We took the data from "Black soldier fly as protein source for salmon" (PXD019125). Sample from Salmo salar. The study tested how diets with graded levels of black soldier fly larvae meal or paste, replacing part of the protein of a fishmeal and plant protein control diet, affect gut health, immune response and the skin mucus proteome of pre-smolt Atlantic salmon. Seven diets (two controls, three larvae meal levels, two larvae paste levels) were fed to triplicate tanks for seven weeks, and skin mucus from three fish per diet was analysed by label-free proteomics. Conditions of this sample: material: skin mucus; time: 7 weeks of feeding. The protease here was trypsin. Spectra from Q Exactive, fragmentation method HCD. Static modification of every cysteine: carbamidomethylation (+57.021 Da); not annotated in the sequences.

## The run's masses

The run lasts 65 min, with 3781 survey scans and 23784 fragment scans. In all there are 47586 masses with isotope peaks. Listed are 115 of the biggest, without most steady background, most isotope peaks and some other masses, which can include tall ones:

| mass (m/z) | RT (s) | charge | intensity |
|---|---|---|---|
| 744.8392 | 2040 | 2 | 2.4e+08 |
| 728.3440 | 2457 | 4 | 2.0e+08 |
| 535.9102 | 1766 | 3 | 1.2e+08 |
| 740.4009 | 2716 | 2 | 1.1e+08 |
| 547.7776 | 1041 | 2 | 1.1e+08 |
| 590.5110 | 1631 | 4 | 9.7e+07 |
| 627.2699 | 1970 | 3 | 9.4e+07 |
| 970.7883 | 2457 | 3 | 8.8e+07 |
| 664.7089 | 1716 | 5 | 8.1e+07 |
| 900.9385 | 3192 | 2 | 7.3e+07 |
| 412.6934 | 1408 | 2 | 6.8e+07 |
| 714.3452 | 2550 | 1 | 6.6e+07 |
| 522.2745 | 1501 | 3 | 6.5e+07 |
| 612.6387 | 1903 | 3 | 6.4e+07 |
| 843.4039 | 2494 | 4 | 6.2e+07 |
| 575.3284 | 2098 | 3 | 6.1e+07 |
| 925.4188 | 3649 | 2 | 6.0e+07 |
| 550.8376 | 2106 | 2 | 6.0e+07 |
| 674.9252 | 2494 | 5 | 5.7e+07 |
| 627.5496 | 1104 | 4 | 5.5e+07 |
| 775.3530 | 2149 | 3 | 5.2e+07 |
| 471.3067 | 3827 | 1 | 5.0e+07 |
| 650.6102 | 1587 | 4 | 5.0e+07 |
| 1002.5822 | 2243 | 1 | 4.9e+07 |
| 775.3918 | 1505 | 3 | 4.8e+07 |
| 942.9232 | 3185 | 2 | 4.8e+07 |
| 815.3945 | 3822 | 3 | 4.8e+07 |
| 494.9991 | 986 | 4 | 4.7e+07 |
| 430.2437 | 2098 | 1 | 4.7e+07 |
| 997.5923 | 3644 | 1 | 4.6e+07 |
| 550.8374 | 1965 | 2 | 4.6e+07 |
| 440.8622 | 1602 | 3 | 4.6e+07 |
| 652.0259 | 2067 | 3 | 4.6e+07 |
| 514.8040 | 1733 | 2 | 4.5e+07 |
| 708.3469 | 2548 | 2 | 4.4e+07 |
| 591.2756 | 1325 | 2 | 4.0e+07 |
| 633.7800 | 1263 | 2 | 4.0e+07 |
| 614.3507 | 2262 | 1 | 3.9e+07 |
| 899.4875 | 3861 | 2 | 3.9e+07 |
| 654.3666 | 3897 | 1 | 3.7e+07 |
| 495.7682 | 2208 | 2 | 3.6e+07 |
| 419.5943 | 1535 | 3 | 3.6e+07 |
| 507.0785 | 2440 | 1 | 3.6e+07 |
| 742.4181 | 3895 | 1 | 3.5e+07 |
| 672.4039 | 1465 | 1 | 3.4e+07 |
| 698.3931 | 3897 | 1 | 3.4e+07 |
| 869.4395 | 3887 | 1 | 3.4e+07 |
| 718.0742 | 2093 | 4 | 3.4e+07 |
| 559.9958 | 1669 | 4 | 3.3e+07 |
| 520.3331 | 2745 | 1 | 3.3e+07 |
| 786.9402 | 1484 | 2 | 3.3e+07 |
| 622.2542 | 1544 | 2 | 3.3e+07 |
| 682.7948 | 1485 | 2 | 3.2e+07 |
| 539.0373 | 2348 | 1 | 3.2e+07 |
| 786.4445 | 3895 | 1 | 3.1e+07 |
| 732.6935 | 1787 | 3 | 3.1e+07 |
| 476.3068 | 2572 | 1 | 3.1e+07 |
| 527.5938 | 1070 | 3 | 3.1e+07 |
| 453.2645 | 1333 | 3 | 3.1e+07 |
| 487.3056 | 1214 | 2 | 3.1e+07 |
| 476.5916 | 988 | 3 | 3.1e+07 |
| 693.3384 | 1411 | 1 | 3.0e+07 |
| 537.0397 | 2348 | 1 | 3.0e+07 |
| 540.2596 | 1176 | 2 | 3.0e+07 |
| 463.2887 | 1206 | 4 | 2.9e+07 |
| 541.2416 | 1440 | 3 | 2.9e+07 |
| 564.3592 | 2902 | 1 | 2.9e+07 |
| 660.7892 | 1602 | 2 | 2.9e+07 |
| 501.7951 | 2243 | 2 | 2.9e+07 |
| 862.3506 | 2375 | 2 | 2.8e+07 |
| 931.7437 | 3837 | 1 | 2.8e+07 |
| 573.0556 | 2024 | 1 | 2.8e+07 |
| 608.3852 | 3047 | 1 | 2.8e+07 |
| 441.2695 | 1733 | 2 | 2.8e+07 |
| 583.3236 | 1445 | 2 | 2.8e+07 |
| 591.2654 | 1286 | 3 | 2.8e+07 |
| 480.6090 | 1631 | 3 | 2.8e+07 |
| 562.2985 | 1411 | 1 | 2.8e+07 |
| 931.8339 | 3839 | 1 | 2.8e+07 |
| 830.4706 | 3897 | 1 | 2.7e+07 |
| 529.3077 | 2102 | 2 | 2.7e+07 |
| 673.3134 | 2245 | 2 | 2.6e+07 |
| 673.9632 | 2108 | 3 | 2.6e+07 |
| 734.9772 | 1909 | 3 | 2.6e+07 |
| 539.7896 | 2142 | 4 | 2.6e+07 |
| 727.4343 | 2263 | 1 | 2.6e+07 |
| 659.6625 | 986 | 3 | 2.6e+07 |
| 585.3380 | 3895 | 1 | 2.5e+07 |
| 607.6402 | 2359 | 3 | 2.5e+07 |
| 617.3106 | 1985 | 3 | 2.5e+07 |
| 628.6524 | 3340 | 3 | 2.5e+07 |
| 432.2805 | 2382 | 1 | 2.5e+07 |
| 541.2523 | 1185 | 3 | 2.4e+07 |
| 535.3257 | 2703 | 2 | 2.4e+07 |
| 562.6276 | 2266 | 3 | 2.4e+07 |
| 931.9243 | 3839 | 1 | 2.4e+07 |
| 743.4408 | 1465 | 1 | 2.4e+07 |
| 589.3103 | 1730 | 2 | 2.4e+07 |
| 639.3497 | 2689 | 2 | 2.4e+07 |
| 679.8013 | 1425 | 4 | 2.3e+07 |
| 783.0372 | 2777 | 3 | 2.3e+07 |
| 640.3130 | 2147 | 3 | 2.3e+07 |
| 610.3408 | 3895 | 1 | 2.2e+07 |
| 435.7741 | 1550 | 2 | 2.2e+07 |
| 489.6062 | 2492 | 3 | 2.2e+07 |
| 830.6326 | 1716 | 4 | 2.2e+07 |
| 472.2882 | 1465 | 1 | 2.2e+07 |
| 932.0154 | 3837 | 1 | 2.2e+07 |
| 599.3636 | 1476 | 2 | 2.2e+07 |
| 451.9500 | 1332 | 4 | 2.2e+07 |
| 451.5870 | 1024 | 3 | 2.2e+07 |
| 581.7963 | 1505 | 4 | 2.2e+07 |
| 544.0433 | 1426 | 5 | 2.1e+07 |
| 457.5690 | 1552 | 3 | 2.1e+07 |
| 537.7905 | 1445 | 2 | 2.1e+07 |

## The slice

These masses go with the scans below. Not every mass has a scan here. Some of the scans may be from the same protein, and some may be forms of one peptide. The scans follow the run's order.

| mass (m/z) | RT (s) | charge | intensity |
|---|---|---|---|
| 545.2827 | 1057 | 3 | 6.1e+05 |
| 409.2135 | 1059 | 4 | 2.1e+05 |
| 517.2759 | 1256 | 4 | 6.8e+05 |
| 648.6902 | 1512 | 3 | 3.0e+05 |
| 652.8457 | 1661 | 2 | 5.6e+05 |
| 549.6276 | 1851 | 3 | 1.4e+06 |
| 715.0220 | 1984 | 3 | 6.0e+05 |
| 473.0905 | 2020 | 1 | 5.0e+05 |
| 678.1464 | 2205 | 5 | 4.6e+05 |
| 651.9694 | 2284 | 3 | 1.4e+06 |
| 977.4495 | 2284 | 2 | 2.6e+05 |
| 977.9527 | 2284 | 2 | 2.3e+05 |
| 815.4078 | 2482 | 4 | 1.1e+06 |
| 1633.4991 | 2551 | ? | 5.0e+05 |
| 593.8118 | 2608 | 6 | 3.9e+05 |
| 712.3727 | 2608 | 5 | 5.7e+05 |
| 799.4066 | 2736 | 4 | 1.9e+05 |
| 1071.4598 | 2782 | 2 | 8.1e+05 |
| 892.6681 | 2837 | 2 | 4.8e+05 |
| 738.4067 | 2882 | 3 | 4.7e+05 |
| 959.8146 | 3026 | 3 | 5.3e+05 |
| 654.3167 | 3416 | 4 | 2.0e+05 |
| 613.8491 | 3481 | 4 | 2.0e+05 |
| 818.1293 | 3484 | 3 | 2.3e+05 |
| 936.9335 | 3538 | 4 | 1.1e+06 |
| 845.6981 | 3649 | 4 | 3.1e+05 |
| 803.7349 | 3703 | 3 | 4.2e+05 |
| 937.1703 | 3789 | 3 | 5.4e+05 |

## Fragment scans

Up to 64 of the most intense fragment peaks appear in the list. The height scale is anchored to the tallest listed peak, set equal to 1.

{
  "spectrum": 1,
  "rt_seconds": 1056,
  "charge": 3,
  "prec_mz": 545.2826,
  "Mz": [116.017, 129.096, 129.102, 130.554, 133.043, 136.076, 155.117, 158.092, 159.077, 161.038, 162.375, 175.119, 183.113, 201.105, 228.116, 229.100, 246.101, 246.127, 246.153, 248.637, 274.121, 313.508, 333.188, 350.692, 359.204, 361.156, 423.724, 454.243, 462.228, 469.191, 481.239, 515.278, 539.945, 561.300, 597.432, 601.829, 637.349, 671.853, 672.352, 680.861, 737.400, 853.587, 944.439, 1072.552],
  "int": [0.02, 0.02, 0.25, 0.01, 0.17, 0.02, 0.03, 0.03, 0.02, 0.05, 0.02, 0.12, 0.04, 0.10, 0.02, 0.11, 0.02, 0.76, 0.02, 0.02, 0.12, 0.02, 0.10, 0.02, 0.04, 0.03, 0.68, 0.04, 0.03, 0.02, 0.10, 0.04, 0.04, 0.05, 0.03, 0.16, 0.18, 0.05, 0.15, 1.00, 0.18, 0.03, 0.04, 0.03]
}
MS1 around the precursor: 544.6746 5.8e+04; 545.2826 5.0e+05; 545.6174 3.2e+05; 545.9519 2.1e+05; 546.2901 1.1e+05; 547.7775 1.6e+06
Ions assigned:
175.119	y(1)
333.188	y(3)
462.228	y(4)
561.300	y(5)
359.204	y(6)²⁺
423.724	y(7)²⁺
481.239	y(8)²⁺
601.829	y(10)²⁺
637.349	y(11)²⁺
680.861	y(12)²⁺
454.243	y(12)³⁺
737.400	y(13)²⁺
274.121	b(2)
361.156	b(3)
158.092	y(1)-NH3
350.692	y(6)-NH3²⁺
944.439	y(8)-NH3
1072.552	y(9)-NH3
671.853	y(12)-H2O²⁺
672.352	y(12)-NH3²⁺
133.043	a(1)
246.127	a(2)
159.077	internal-SA
Sequence: CLSALKDERVEASR, 0.99

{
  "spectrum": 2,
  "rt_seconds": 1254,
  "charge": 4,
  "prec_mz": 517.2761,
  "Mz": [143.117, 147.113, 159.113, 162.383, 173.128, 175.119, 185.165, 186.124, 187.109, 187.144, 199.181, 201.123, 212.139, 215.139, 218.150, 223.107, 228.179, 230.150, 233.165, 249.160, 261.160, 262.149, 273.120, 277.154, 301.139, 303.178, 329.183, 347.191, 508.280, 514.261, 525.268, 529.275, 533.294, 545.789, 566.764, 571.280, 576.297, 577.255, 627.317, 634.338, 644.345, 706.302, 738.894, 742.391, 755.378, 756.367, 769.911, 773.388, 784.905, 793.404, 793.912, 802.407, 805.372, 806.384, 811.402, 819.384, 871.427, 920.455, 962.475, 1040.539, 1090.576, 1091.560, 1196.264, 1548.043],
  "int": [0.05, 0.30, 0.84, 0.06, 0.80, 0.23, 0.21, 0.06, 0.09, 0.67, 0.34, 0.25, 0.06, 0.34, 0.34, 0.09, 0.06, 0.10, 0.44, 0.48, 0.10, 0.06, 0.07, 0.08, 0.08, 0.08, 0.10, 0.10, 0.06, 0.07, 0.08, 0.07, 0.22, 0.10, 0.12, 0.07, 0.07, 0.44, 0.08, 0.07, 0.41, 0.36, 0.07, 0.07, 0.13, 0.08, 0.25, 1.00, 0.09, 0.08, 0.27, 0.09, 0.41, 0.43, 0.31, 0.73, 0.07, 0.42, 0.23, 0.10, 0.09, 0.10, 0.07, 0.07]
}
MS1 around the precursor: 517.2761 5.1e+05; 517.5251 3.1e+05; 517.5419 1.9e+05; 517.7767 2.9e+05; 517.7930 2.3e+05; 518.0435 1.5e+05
Ions assigned:
147.113	y(1)
218.150	y(2)
347.191	y(3)
533.294	y(5)
962.475	y(9)
1090.576	y(10)
545.789	y(10)²⁺
802.407	y(15)²⁺
277.154	b(2)
201.123	y(2)-NH3
329.183	y(3)-H2O
644.345	y(12)-NH3²⁺
793.404	y(15)-H2O²⁺
793.912	y(15)-NH3²⁺
249.160	a(2)
273.120	internal-GNT
Sequence: LYSVQGNTLKDEGKSVEAK, 0.90

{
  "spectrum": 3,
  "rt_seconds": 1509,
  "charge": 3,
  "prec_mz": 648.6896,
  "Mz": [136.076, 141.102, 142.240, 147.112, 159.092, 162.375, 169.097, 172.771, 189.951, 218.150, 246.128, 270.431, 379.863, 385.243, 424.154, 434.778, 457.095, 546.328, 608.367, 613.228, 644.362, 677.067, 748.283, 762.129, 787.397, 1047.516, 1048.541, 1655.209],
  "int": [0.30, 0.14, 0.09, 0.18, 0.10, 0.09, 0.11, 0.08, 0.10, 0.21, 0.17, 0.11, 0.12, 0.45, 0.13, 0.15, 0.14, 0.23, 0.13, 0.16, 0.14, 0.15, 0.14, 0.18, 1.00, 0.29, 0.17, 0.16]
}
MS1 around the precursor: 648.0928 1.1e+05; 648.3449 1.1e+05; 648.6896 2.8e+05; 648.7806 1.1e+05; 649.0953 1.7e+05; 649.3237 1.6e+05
Ions assigned:
147.112	y(1)
218.150	y(2)
546.328	y(6)
1047.516	y(11)
169.097	b(2)
385.243	y(4)-NH3
141.102	a(2)
159.092	W immonium
Sequence: PAKKVCIVGSGNWGSAIAK isolated at M+1, 0.90

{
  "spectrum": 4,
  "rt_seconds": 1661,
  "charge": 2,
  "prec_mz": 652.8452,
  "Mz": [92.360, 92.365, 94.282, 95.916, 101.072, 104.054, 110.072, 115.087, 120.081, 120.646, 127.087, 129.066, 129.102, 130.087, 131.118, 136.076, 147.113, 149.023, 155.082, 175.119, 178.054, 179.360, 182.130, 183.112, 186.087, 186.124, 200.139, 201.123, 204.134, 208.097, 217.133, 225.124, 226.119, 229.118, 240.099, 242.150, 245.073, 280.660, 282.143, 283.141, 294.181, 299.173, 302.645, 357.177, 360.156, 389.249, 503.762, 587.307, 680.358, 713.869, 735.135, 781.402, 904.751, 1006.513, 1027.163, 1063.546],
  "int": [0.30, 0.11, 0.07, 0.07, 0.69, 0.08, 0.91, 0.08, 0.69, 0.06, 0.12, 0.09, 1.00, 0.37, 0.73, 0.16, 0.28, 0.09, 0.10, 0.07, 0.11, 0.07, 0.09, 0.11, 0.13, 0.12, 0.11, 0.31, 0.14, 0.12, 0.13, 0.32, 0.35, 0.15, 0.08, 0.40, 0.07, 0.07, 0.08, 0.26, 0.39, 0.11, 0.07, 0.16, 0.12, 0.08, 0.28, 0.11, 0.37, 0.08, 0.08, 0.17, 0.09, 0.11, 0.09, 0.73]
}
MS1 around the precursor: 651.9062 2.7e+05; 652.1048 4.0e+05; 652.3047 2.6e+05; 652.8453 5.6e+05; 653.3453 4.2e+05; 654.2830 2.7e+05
Ions assigned:
147.113	y(1)
294.181	y(2)
680.358	y(6)
781.402	y(7)
1006.513	y(9)
503.762	y(9)²⁺
1063.546	y(10)
242.150	b(2)
299.173	b(3)
129.102	y(1)-H2O
130.087	y(1)-NH3
587.307	y(11)-H2O²⁺
225.124	b(2)-NH3
282.143	b(3)-NH3
283.141	internal-QGP
101.072	Q immonium
120.081	F immonium
Sequence: LQGPQTSAEVFK, 0.99

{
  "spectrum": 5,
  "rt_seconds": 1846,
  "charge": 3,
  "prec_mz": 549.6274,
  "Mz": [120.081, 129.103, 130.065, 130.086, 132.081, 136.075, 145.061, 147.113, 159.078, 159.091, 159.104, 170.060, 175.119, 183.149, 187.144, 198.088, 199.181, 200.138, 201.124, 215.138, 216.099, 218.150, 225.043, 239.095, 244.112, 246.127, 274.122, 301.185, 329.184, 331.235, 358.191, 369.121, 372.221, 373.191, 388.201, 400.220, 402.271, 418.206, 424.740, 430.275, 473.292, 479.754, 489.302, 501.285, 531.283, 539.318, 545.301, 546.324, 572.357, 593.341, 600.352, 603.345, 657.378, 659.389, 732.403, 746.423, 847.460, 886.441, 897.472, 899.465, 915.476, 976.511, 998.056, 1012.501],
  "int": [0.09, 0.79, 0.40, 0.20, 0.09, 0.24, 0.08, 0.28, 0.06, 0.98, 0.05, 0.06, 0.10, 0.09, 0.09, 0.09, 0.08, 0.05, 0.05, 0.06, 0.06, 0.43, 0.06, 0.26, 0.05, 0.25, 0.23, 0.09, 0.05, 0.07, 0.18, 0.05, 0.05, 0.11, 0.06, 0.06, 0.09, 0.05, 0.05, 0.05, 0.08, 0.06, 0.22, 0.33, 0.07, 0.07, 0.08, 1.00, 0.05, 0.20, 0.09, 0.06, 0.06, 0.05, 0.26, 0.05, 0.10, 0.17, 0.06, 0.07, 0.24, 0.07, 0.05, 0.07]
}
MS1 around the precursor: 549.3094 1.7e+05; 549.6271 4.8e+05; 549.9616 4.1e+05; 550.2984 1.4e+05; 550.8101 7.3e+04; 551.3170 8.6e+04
Ions assigned:
147.113	y(1)
218.150	y(2)
331.235	y(3)
402.271	y(4)
489.302	y(5)
546.324	y(6)
732.403	y(7)
388.201	b(3)
501.285	b(4)
600.352	b(5)
657.378	b(6)
915.476	b(9)
129.103	y(1)-H2O
130.086	y(1)-NH3
200.138	y(2)-H2O
201.124	y(2)-NH3
358.191	y(7)-NH3²⁺
886.441	y(9)-NH3
473.292	a(4)
572.357	a(5)
145.061	internal-GS
198.088	internal-GSA-H2O
216.099	internal-GSA
246.127	internal-CI-CO
274.122	internal-CI
329.184	internal-GSAI
373.191	internal-VCI
159.091	W immonium
Sequence: KVCIVGSGNWGSAIAK, 0.99

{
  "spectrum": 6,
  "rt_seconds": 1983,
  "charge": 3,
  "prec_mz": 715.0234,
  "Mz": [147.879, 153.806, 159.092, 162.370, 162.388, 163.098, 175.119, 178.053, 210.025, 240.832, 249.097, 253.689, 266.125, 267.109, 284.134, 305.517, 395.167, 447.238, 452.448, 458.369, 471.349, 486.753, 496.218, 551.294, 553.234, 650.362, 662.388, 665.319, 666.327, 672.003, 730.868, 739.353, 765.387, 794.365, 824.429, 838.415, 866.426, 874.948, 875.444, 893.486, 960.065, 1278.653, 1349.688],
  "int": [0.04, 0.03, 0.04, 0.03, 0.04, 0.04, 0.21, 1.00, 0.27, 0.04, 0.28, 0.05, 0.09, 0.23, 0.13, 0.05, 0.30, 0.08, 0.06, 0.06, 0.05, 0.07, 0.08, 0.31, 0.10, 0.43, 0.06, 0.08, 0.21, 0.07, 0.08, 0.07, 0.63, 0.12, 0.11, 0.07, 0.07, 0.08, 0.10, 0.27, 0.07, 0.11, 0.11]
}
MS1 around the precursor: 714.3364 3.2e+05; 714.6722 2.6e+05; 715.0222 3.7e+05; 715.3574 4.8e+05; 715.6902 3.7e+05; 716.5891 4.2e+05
Ions assigned:
175.119	y(1)
551.294	y(5)
650.362	y(6)
765.387	y(7)
893.486	y(8)
447.238	y(8)²⁺
1278.653	y(12)
1349.688	y(13)
824.429	y(16)²⁺
874.948	y(17)²⁺
267.109	b(2)
395.167	b(3)
496.218	b(4)
553.234	b(5)
666.327	b(6)
730.868	y(14)-NH3²⁺
866.426	y(17)-NH3²⁺
249.097	b(2)-H2O
266.125	internal-HQ
875.444	y(17)²⁺ isotope
Sequence: (ac)-SHQTGIQAGNDVKDVFASAR, 0.99

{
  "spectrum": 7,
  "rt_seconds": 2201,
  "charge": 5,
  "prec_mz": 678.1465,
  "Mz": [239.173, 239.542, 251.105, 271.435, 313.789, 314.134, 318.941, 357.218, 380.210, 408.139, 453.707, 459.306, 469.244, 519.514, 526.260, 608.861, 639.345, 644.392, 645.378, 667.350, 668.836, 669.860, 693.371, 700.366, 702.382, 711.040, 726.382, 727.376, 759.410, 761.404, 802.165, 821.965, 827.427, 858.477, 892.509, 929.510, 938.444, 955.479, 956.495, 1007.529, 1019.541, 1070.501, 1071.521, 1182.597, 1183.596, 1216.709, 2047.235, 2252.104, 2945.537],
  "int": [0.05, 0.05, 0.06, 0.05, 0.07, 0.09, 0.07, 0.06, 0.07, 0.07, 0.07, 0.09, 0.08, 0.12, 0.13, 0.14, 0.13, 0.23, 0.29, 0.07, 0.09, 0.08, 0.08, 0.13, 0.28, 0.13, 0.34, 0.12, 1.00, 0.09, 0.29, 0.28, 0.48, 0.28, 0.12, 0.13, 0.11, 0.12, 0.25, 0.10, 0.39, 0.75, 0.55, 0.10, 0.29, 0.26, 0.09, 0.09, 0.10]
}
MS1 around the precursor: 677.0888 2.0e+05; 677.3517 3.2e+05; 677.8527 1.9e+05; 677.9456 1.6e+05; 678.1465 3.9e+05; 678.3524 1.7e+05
Ions assigned:
459.306	y(4)
645.378	y(6)
702.382	y(7)
759.410	y(8)
380.210	y(8)²⁺
858.477	y(9)
929.510	y(10)
700.366	y(16)²⁺
1019.541	b(9)
1182.597	b(10)
408.139	internal-DYE
1183.596	b(10) isotope
Sequence: KVFTLDSLDYEPEAGAIHPGGSTAAVGGADGKVR isolated at M+1, 0.90

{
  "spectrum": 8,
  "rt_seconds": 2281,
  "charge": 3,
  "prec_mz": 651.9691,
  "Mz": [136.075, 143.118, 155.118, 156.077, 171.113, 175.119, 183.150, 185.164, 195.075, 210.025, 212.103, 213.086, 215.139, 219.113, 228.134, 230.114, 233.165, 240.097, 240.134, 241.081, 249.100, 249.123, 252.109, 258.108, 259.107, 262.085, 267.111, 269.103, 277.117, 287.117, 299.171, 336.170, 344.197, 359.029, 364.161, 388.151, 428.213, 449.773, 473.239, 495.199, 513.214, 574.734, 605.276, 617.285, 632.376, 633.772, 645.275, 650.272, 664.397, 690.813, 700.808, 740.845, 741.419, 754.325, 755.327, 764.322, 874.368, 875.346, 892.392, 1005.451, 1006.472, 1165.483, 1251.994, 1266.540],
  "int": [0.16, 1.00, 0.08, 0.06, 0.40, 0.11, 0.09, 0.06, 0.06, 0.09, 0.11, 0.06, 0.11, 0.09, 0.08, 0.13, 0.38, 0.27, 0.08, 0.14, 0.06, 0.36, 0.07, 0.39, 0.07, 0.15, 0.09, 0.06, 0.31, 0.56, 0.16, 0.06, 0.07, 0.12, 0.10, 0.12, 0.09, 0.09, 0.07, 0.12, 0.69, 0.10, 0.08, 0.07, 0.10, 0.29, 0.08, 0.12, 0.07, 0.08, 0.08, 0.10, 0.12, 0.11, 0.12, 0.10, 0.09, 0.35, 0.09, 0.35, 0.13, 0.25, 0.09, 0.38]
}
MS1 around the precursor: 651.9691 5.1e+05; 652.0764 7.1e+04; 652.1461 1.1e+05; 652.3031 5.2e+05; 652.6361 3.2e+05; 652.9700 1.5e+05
Ions assigned:
287.117	y(2)
513.214	y(4)
650.272	y(5)
764.322	y(6)
1005.451	y(8)
1165.483	y(9)
1266.540	y(10)
633.772	y(10)²⁺
892.392	y(14)²⁺
171.113	b(2)
299.171	b(3)
428.213	b(4)
495.199	y(4)-H2O
874.368	y(7)-H2O
875.346	y(7)-NH3
574.734	y(9)-NH3²⁺
755.327	y(12)-NH3²⁺
143.118	a(2)
215.139	internal-IT
228.134	internal-VQ
230.114	internal-QE-CO
240.097	internal-QE-H2O
249.123	internal-EF-CO
252.109	internal-NH
258.108	internal-QE
259.107	internal-EF-H2O
262.085	internal-TC
277.117	internal-EF
364.161	internal-HPE
Sequence: AVQEFITCLQNHPEHM, 0.99

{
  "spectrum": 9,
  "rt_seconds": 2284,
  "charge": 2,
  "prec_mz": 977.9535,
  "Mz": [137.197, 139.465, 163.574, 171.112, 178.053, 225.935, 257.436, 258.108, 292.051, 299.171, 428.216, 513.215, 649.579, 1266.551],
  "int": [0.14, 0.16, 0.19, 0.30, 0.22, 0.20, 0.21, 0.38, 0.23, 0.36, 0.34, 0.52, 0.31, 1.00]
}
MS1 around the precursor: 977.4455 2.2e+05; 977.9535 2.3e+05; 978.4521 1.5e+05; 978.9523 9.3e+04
Ions assigned:
513.215	y(4)
1266.551	y(10)
171.112	b(2)
299.171	b(3)
428.216	b(4)
258.108	internal-QE
Sequence: AVQEFITCLQNHPEHM isolated at M+1, 0.90

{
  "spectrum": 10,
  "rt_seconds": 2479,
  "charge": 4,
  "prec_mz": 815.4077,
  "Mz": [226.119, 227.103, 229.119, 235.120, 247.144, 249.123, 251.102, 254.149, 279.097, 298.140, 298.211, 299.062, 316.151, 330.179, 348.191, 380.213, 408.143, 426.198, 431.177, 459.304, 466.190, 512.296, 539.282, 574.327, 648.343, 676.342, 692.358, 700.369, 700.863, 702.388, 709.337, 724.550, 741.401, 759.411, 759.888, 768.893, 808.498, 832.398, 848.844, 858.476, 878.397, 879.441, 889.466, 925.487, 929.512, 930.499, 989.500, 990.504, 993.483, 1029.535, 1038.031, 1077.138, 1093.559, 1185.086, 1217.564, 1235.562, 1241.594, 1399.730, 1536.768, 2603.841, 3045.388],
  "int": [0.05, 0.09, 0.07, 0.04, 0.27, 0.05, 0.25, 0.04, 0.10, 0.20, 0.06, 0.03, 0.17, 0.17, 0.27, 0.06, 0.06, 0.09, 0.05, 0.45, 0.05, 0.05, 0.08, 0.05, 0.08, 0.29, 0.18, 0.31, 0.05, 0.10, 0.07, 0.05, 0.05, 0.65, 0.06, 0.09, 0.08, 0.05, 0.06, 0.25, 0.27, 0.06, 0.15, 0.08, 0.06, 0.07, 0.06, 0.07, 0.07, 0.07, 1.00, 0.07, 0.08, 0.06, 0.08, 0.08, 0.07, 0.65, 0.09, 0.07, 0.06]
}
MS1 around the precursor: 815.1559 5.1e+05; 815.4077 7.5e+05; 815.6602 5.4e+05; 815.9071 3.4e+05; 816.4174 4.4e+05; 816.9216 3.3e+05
Ions assigned:
459.304	y(4)
574.327	y(5)
702.388	y(7)
759.411	y(8)
380.213	y(8)²⁺
858.476	y(9)
929.512	y(10)
1399.730	y(16)
700.369	y(16)²⁺
1536.768	y(17)
768.893	y(17)²⁺
889.466	y(20)²⁺
989.500	y(22)²⁺
1038.031	y(23)²⁺
692.358	y(23)³⁺
1241.594	y(26)²⁺
247.144	b(2)
348.191	b(3)
741.401	y(8)-H2O
759.888	y(17)-H2O²⁺
1029.535	y(23)-NH3²⁺
1093.559	y(24)-H2O²⁺
330.179	b(3)-H2O
227.103	internal-EP
229.119	internal-LD
235.120	internal-HP
249.123	internal-FT
251.102	internal-DY-CO
279.097	internal-DY
298.140	internal-PEA
316.151	internal-LDS
426.198	internal-PEAGA
431.177	internal-DSLD
539.282	internal-PEAGAI
Sequence: VFTLDSLDYEPEAGAIHPGGSTAAVGGADGKVR isolated at M+1, 0.90

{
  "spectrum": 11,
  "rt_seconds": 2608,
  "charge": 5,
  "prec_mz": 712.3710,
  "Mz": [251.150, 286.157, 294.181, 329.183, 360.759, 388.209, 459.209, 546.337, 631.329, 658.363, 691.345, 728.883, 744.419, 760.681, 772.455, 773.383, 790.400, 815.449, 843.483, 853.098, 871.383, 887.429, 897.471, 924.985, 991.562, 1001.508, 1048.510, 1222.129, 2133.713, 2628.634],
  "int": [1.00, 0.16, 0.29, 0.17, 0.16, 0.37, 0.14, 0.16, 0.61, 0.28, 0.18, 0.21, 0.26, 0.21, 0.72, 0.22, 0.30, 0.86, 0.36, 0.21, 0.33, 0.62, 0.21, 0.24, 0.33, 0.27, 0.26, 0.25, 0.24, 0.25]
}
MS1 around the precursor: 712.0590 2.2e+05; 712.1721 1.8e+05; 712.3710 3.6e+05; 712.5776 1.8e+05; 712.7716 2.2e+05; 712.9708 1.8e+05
Ions assigned:
294.181	y(2)
1222.129	y(21)²⁺
251.150	b(2)
388.209	b(3)
631.329	b(6)
744.419	b(7)
815.449	b(8)
329.183	internal-SGLA
Sequence: LHHVSGLAWIDEHTLVTTSHDASVKQWTLKF isolated at M+1, 0.55; alternatively LHHVSGLAWIDEHTLVTTSHDASVKQ(deam)WTLKF, 0.05

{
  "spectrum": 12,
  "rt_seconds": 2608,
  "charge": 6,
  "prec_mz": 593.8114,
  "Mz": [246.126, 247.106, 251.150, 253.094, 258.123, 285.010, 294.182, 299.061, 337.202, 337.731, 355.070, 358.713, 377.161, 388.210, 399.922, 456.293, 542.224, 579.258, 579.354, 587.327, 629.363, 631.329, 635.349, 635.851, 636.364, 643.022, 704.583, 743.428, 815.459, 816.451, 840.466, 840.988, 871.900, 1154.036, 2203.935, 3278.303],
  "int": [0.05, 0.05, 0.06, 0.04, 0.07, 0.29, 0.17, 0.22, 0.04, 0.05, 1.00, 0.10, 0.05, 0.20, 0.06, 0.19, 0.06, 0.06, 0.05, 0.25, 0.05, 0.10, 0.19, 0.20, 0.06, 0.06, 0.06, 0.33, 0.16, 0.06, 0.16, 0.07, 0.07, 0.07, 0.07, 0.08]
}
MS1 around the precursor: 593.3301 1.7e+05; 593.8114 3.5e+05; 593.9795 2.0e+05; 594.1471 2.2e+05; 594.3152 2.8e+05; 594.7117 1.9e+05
Ions assigned:
294.182	y(2)
251.150	b(2)
388.210	b(3)
631.329	b(6)
815.459	b(8)
Sequence: LHHVSGLAWIDEHTLVTTSHDASVKQWTLKF isolated at M+1, 0.60

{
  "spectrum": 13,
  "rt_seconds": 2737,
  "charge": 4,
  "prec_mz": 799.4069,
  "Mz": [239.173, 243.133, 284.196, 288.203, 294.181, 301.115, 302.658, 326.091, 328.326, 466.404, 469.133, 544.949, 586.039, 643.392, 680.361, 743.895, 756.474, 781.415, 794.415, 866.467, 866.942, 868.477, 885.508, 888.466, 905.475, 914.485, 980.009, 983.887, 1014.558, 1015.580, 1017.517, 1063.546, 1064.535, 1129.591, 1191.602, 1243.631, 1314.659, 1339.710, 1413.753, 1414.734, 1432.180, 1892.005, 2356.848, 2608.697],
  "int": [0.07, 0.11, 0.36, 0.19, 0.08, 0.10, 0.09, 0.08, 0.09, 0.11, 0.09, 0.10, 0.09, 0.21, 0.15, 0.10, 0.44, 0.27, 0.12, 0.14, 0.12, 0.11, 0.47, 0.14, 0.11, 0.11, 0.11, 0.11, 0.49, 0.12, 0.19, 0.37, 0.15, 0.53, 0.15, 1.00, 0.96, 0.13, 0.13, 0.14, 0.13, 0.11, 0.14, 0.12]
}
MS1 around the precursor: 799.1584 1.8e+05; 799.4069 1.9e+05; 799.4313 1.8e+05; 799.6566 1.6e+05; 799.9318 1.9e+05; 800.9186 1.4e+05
Ions assigned:
294.181	y(2)
680.361	y(6)
781.415	y(7)
1063.546	y(10)
1191.602	y(11)
866.467	y(16)²⁺
888.466	b(8)
1017.517	b(9)
914.485	y(17)-NH3²⁺
980.009	y(18)-NH3²⁺
794.415	precursor-H2O⁴⁺
Sequence: TSKSIEELEAEMLNGQKLQGPQTSAEVFK isolated at M+2, 0.45; alternatively TSKSIEELEAEMLN(deam)GQKLQGPQTSAEVFK isolated at M+1, 0.40

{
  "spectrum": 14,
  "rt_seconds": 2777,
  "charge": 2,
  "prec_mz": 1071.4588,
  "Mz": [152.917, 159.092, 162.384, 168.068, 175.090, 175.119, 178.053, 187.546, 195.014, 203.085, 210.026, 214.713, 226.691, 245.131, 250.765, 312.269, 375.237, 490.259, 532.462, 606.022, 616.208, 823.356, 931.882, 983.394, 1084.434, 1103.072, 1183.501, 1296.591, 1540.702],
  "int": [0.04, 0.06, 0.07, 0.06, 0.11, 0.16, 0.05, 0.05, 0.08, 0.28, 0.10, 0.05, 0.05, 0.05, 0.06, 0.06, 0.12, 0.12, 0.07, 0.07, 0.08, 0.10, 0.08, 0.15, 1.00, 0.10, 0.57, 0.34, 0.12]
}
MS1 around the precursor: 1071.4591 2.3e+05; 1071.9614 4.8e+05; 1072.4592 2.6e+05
Ions assigned:
175.119	y(1)
375.237	y(3)
490.259	y(4)
823.356	y(7)
983.394	y(8)
1084.434	y(9)
1183.501	y(10)
1296.591	y(11)
203.085	b(2)
175.090	a(2)
Sequence: MAVDDADQLVTCSMDDTVR, 0.99

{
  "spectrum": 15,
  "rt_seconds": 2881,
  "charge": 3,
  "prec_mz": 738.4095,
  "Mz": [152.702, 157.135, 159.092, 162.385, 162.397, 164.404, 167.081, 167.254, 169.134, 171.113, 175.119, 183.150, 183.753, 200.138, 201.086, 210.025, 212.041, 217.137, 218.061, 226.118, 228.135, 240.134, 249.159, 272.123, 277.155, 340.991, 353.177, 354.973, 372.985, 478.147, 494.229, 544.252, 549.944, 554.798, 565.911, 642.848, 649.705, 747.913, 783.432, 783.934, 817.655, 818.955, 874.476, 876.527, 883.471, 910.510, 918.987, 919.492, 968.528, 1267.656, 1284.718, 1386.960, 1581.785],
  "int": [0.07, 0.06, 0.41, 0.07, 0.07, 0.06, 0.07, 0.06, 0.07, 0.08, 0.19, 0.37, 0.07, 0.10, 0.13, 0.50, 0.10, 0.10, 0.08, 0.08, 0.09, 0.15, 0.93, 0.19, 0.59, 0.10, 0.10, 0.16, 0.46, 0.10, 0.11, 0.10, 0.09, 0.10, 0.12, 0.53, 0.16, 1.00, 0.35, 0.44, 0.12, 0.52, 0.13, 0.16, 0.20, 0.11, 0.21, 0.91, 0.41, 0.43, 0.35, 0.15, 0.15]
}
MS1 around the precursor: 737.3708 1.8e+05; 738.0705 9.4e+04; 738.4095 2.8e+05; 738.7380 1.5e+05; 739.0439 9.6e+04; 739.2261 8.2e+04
Ions assigned:
175.119	y(1)
642.848	y(11)²⁺
747.913	y(13)²⁺
783.432	y(14)²⁺
818.955	y(15)²⁺
883.471	y(16)²⁺
918.987	y(17)²⁺
968.528	y(18)²⁺
277.155	b(2)
1267.656	y(11)-NH3
874.476	y(16)-H2O²⁺
910.510	b(9)-H2O
249.159	a(2)
171.113	internal-VA
201.086	internal-AE
240.134	internal-AAP
272.123	internal-AEA
783.934	y(14)²⁺ isotope
919.492	y(17)²⁺ isotope
Sequence: YLVAEAAPLPLTAAEEELRR isolated at M+1, 0.90

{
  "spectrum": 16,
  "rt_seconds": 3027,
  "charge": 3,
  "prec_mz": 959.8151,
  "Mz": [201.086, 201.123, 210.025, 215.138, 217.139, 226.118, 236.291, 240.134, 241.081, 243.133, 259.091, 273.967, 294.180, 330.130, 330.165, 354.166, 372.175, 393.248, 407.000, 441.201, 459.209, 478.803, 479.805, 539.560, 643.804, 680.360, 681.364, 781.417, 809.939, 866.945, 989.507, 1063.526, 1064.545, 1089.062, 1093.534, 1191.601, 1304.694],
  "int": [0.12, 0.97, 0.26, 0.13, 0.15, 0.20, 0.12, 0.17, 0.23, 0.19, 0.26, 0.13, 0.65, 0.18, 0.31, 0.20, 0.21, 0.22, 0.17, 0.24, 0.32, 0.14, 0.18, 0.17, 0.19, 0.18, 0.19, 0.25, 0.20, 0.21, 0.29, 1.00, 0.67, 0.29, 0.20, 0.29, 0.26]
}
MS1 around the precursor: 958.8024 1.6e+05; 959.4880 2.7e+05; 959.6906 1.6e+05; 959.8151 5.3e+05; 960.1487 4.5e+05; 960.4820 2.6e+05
Relative to scan 4, this peptide measures about 1572.75 Da heavier. The peaks in common include that scan's y(2), y(6), y(7) and y(10).
Ions assigned:
294.180	y(2)
393.248	y(3)
680.360	y(6)
781.417	y(7)
1063.526	y(10)
1191.601	y(11)
1304.694	y(12)
866.945	y(16)²⁺
1089.062	y(20)²⁺
201.123	b(2)
330.165	b(3)
459.209	b(4)
989.507	y(9)-NH3
441.201	b(4)-H2O
201.086	internal-EA
215.138	internal-IE-CO
226.118	internal-PQ
241.081	internal-EE-H2O
243.133	internal-IE
259.091	internal-EE
330.130	internal-EAE
354.166	internal-IEE-H2O
372.175	internal-IEE
Sequence: SIEELEAEMLN(deam)GQKLQGPQTSAEVFK, 0.70; alternatively SIEELEAEMLNGQKLQGPQTSAEVFK isolated at M+1, 0.10; alternatively SIEELEAEMLNGQ(deam)KLQGPQTSAEVFK, 0.05

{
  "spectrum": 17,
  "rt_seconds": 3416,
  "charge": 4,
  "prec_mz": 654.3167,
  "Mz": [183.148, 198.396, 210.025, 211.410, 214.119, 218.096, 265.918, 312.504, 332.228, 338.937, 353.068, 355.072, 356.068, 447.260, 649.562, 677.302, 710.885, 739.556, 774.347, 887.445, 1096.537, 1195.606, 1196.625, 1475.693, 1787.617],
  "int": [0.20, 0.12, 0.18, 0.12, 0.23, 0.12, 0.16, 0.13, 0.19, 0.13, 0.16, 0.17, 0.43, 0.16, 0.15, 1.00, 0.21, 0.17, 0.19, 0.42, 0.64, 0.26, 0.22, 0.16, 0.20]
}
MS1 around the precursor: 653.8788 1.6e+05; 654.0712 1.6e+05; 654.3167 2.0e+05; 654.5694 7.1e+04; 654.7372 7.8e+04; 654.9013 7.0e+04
Ions assigned:
332.228	y(3)
447.260	y(4)
1096.537	y(9)
1195.606	y(10)
677.302	b(6)
774.347	b(7)
887.445	b(8)
649.562	precursor-H2O⁴⁺
Sequence: GSNRFDPIVN(deam)MWVFEEMIDGKK isolated at M+1, 0.85

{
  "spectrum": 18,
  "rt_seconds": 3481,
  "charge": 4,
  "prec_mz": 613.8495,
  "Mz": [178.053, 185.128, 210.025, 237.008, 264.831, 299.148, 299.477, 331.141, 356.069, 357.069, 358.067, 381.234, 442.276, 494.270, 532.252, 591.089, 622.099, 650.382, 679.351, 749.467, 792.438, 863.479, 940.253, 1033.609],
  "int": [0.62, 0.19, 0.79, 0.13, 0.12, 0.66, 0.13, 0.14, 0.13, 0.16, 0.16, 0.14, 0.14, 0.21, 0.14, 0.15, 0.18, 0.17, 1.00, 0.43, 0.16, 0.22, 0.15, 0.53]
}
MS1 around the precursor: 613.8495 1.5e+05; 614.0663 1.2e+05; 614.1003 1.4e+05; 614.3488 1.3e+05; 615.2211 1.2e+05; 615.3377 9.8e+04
Ions assigned:
650.382	y(5)
749.467	y(6)
1033.609	y(9)
494.270	b(5)
679.351	b(8)
792.438	b(9)
863.479	b(10)
Sequence: HVSVAAGGLALAVCIGQVVFLKDK, 0.90

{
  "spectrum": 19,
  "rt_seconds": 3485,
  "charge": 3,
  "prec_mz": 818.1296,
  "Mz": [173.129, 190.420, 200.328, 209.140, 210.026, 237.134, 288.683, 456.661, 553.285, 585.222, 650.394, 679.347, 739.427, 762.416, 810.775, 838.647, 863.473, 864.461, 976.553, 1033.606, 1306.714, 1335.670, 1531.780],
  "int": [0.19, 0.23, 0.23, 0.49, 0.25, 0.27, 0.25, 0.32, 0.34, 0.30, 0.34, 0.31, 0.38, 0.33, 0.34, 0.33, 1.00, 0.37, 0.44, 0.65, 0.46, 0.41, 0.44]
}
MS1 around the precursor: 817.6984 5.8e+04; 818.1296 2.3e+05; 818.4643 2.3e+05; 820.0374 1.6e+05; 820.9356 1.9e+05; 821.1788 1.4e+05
Same neutral mass as scan 18, at another charge and at about the same time. Recurring here: that scan's b(8), b(10), y(5) and y(9).
Ions assigned:
650.394	y(5)
1033.606	y(9)
237.134	b(2)
679.347	b(8)
863.473	b(10)
976.553	b(11)
1306.714	b(14)
209.140	a(2)
Sequence: HVSVAAGGLALAVCIGQVVFLKDK, 0.90

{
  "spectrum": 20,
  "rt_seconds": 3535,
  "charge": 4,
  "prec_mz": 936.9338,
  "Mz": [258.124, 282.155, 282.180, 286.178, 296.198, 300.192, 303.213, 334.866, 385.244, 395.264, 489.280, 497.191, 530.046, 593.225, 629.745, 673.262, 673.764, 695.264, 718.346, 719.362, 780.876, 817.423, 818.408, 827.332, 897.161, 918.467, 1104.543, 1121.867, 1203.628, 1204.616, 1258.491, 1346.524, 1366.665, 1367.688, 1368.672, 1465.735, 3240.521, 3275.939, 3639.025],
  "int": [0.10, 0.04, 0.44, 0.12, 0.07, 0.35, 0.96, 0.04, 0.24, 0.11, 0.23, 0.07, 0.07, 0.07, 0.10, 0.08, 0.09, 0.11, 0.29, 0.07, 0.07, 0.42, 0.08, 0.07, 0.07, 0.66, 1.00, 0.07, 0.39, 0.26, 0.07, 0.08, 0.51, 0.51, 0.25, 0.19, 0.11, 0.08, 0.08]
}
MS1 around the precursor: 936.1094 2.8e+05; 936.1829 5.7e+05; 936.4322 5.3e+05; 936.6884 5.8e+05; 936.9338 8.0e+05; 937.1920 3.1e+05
Ions assigned:
303.213	y(2)
489.280	y(4)
718.346	y(6)
817.423	y(7)
918.467	y(8)
1104.543	y(9)
1203.628	y(10)
1366.665	y(11)
1465.735	y(12)
300.192	b(3)
282.180	b(3)-H2O
395.264	b(4)-H2O
258.124	internal-AW
286.178	internal-TLA
385.244	internal-VTLA
Sequence: VVTLAWSPDNEHFASGGMDMMVYVWTVNDADKR isolated at M+3, 0.75; alternatively VVTLAWSPDN(deam)EHFASGGMDMMVYVWTVNDADKR isolated at M+2, 0.15

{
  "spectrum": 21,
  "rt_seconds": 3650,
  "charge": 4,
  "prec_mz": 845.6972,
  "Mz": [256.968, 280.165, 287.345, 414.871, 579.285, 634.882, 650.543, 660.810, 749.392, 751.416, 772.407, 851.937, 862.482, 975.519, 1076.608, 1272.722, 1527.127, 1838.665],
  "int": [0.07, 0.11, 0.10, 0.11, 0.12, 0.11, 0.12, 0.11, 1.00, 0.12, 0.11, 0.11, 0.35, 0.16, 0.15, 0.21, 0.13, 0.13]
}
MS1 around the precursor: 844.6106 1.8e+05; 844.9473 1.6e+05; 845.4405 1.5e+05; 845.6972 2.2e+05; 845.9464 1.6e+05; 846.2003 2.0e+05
Ions assigned:
749.392	y(7)
862.482	y(8)
1076.608	y(10)
1272.722	y(12)
772.407	b(16)²⁺
Sequence: DAAGQKGTGKWTAISALEYGTPVTLIGEAVFAR isolated at M+1, 0.60

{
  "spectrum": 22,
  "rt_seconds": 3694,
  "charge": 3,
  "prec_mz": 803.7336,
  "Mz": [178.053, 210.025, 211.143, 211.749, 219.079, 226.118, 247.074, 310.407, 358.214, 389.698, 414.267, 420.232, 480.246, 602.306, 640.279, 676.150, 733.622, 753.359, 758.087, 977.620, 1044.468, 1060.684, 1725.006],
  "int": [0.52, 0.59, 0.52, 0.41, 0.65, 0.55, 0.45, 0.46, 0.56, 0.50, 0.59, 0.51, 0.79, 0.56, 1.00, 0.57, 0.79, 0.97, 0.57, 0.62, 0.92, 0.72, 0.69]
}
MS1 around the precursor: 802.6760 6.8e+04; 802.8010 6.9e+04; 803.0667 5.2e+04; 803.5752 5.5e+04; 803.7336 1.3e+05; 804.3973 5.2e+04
Ions assigned:
480.246	y(4)
640.279	y(5)
753.359	y(6)
1044.468	y(8)
247.074	b(2)
602.306	b(5)
219.079	a(2)
358.214	internal-FPL
Sequence: DMINKFPLFASVYQICFEGK isolated at M+2, 0.90

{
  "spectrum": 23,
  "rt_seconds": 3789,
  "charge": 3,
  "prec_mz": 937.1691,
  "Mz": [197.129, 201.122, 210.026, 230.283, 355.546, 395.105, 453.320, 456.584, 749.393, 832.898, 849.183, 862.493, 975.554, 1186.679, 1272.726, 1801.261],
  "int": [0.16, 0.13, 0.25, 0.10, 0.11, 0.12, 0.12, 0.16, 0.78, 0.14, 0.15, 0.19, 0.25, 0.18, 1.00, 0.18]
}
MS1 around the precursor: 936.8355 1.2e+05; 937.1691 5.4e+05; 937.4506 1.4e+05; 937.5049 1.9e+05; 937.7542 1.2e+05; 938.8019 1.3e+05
Ions assigned:
749.393	y(7)
862.493	y(8)
975.554	y(9)
1272.726	y(12)
197.129	internal-PV
201.122	internal-IS
Sequence: GTGKWTAISALEYGTPVTLIGEAVFAR isolated at M+1, 0.60

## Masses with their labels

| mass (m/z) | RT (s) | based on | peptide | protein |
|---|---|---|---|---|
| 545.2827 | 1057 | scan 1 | CLSALKDERVEASR | 6PGD |
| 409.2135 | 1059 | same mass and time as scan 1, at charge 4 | CLSALKDERVEASR | 6PGD |
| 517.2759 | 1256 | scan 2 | LYSVQGNTLKDEGKSVEAK | WDR1 |
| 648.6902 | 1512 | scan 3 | PAKKVCIVGSGNWGSAIAK isolated at M+1 | Glycerol-3-phosphate dehydrogenase [NAD(+)] (A0A1S3MRP2) |
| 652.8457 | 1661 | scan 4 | LQGPQTSAEVFK | Glycerol-3-phosphate dehydrogenase [NAD(+)] (A0A1S3MRP2) |
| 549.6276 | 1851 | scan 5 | KVCIVGSGNWGSAIAK | Glycerol-3-phosphate dehydrogenase [NAD(+)] (A0A1S3MRP2) |
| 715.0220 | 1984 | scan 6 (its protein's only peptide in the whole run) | (ac)-SHQTGIQAGNDVKDVFASAR | TWF1 (rests on one peptide) |
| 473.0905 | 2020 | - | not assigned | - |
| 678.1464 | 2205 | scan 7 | KVFTLDSLDYEPEAGAIHPGGSTAAVGGADGKVR isolated at M+1 | WDR1 |
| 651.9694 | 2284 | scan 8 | AVQEFITCLQNHPEHM | Glycerol-3-phosphate dehydrogenase [NAD(+)] (A0A1S3MRP2) |
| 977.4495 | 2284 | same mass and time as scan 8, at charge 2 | AVQEFITCLQNHPEHM | Glycerol-3-phosphate dehydrogenase [NAD(+)] (A0A1S3MRP2) |
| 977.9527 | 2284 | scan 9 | AVQEFITCLQNHPEHM isolated at M+1 | Glycerol-3-phosphate dehydrogenase [NAD(+)] (A0A1S3MRP2) |
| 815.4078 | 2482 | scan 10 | VFTLDSLDYEPEAGAIHPGGSTAAVGGADGKVR isolated at M+1 | WDR1 |
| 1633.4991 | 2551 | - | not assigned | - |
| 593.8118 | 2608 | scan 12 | LHHVSGLAWIDEHTLVTTSHDASVKQWTLKF isolated at M+1 (uncertain) | WDR1, if the peptide is right |
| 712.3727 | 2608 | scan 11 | LHHVSGLAWIDEHTLVTTSHDASVKQWTLKF isolated at M+1 (uncertain) | WDR1, if the peptide is right |
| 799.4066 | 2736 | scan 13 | TSKSIEELEAEMLNGQKLQGPQTSAEVFK isolated at M+2 (uncertain) | Glycerol-3-phosphate dehydrogenase [NAD(+)] (A0A1S3MRP2) |
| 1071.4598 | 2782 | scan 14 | MAVDDADQLVTCSMDDTVR | WDR1 |
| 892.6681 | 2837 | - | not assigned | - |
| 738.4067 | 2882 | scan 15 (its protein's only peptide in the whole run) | YLVAEAAPLPLTAAEEELRR isolated at M+1 | TWF1 (rests on one peptide) |
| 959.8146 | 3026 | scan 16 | SIEELEAEMLN(deam)GQKLQGPQTSAEVFK (modification uncertain) | Glycerol-3-phosphate dehydrogenase [NAD(+)] (A0A1S3MRP2) |
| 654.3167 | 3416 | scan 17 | GSNRFDPIVN(deam)MWVFEEMIDGKK isolated at M+1 | Glycerol-3-phosphate dehydrogenase [NAD(+)] (A0A1S3MRP2) |
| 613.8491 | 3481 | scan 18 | HVSVAAGGLALAVCIGQVVFLKDK | WDR1 |
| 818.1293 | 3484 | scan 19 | HVSVAAGGLALAVCIGQVVFLKDK | WDR1 |
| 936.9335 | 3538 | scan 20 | VVTLAWSPDNEHFASGGMDMMVYVWTVNDADKR isolated at M+3 (uncertain) | WDR1 |
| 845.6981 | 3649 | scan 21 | DAAGQKGTGKWTAISALEYGTPVTLIGEAVFAR isolated at M+1 (uncertain) | 6PGD, if the peptide is right |
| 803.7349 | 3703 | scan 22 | DMINKFPLFASVYQICFEGK isolated at M+2 | Glycerol-3-phosphate dehydrogenase [NAD(+)] (A0A1S3MRP2) |
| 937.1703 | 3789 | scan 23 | GTGKWTAISALEYGTPVTLIGEAVFAR isolated at M+1 (uncertain) | 6PGD, if the peptide is right |

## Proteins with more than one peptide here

- Scans 2, 7, 10, 14, 18, 19 and 20: 6 peptides of WD repeat-containing protein 1 (WDR1, B5X1Z0). These scans cover residues 371-389, 412-435, 437-489 and 535-567 of its 606 residues. Scans 11 and 12 may belong here too.
- Scans 3, 4, 5, 8, 9, 13, 16, 17 and 22: 8 peptides of Glycerol-3-phosphate dehydrogenase [NAD(+)] (LOC106574437, A0A1S3MRP2). These scans cover residues 2-20, 28-49, 280-308 and 314-349 of its 349 residues.
- Scans 6 and 15: 2 peptides of Twinfilin-1 (TWF1, C0H986). These scans cover residues 2-21 and 138-157 of its 350 residues.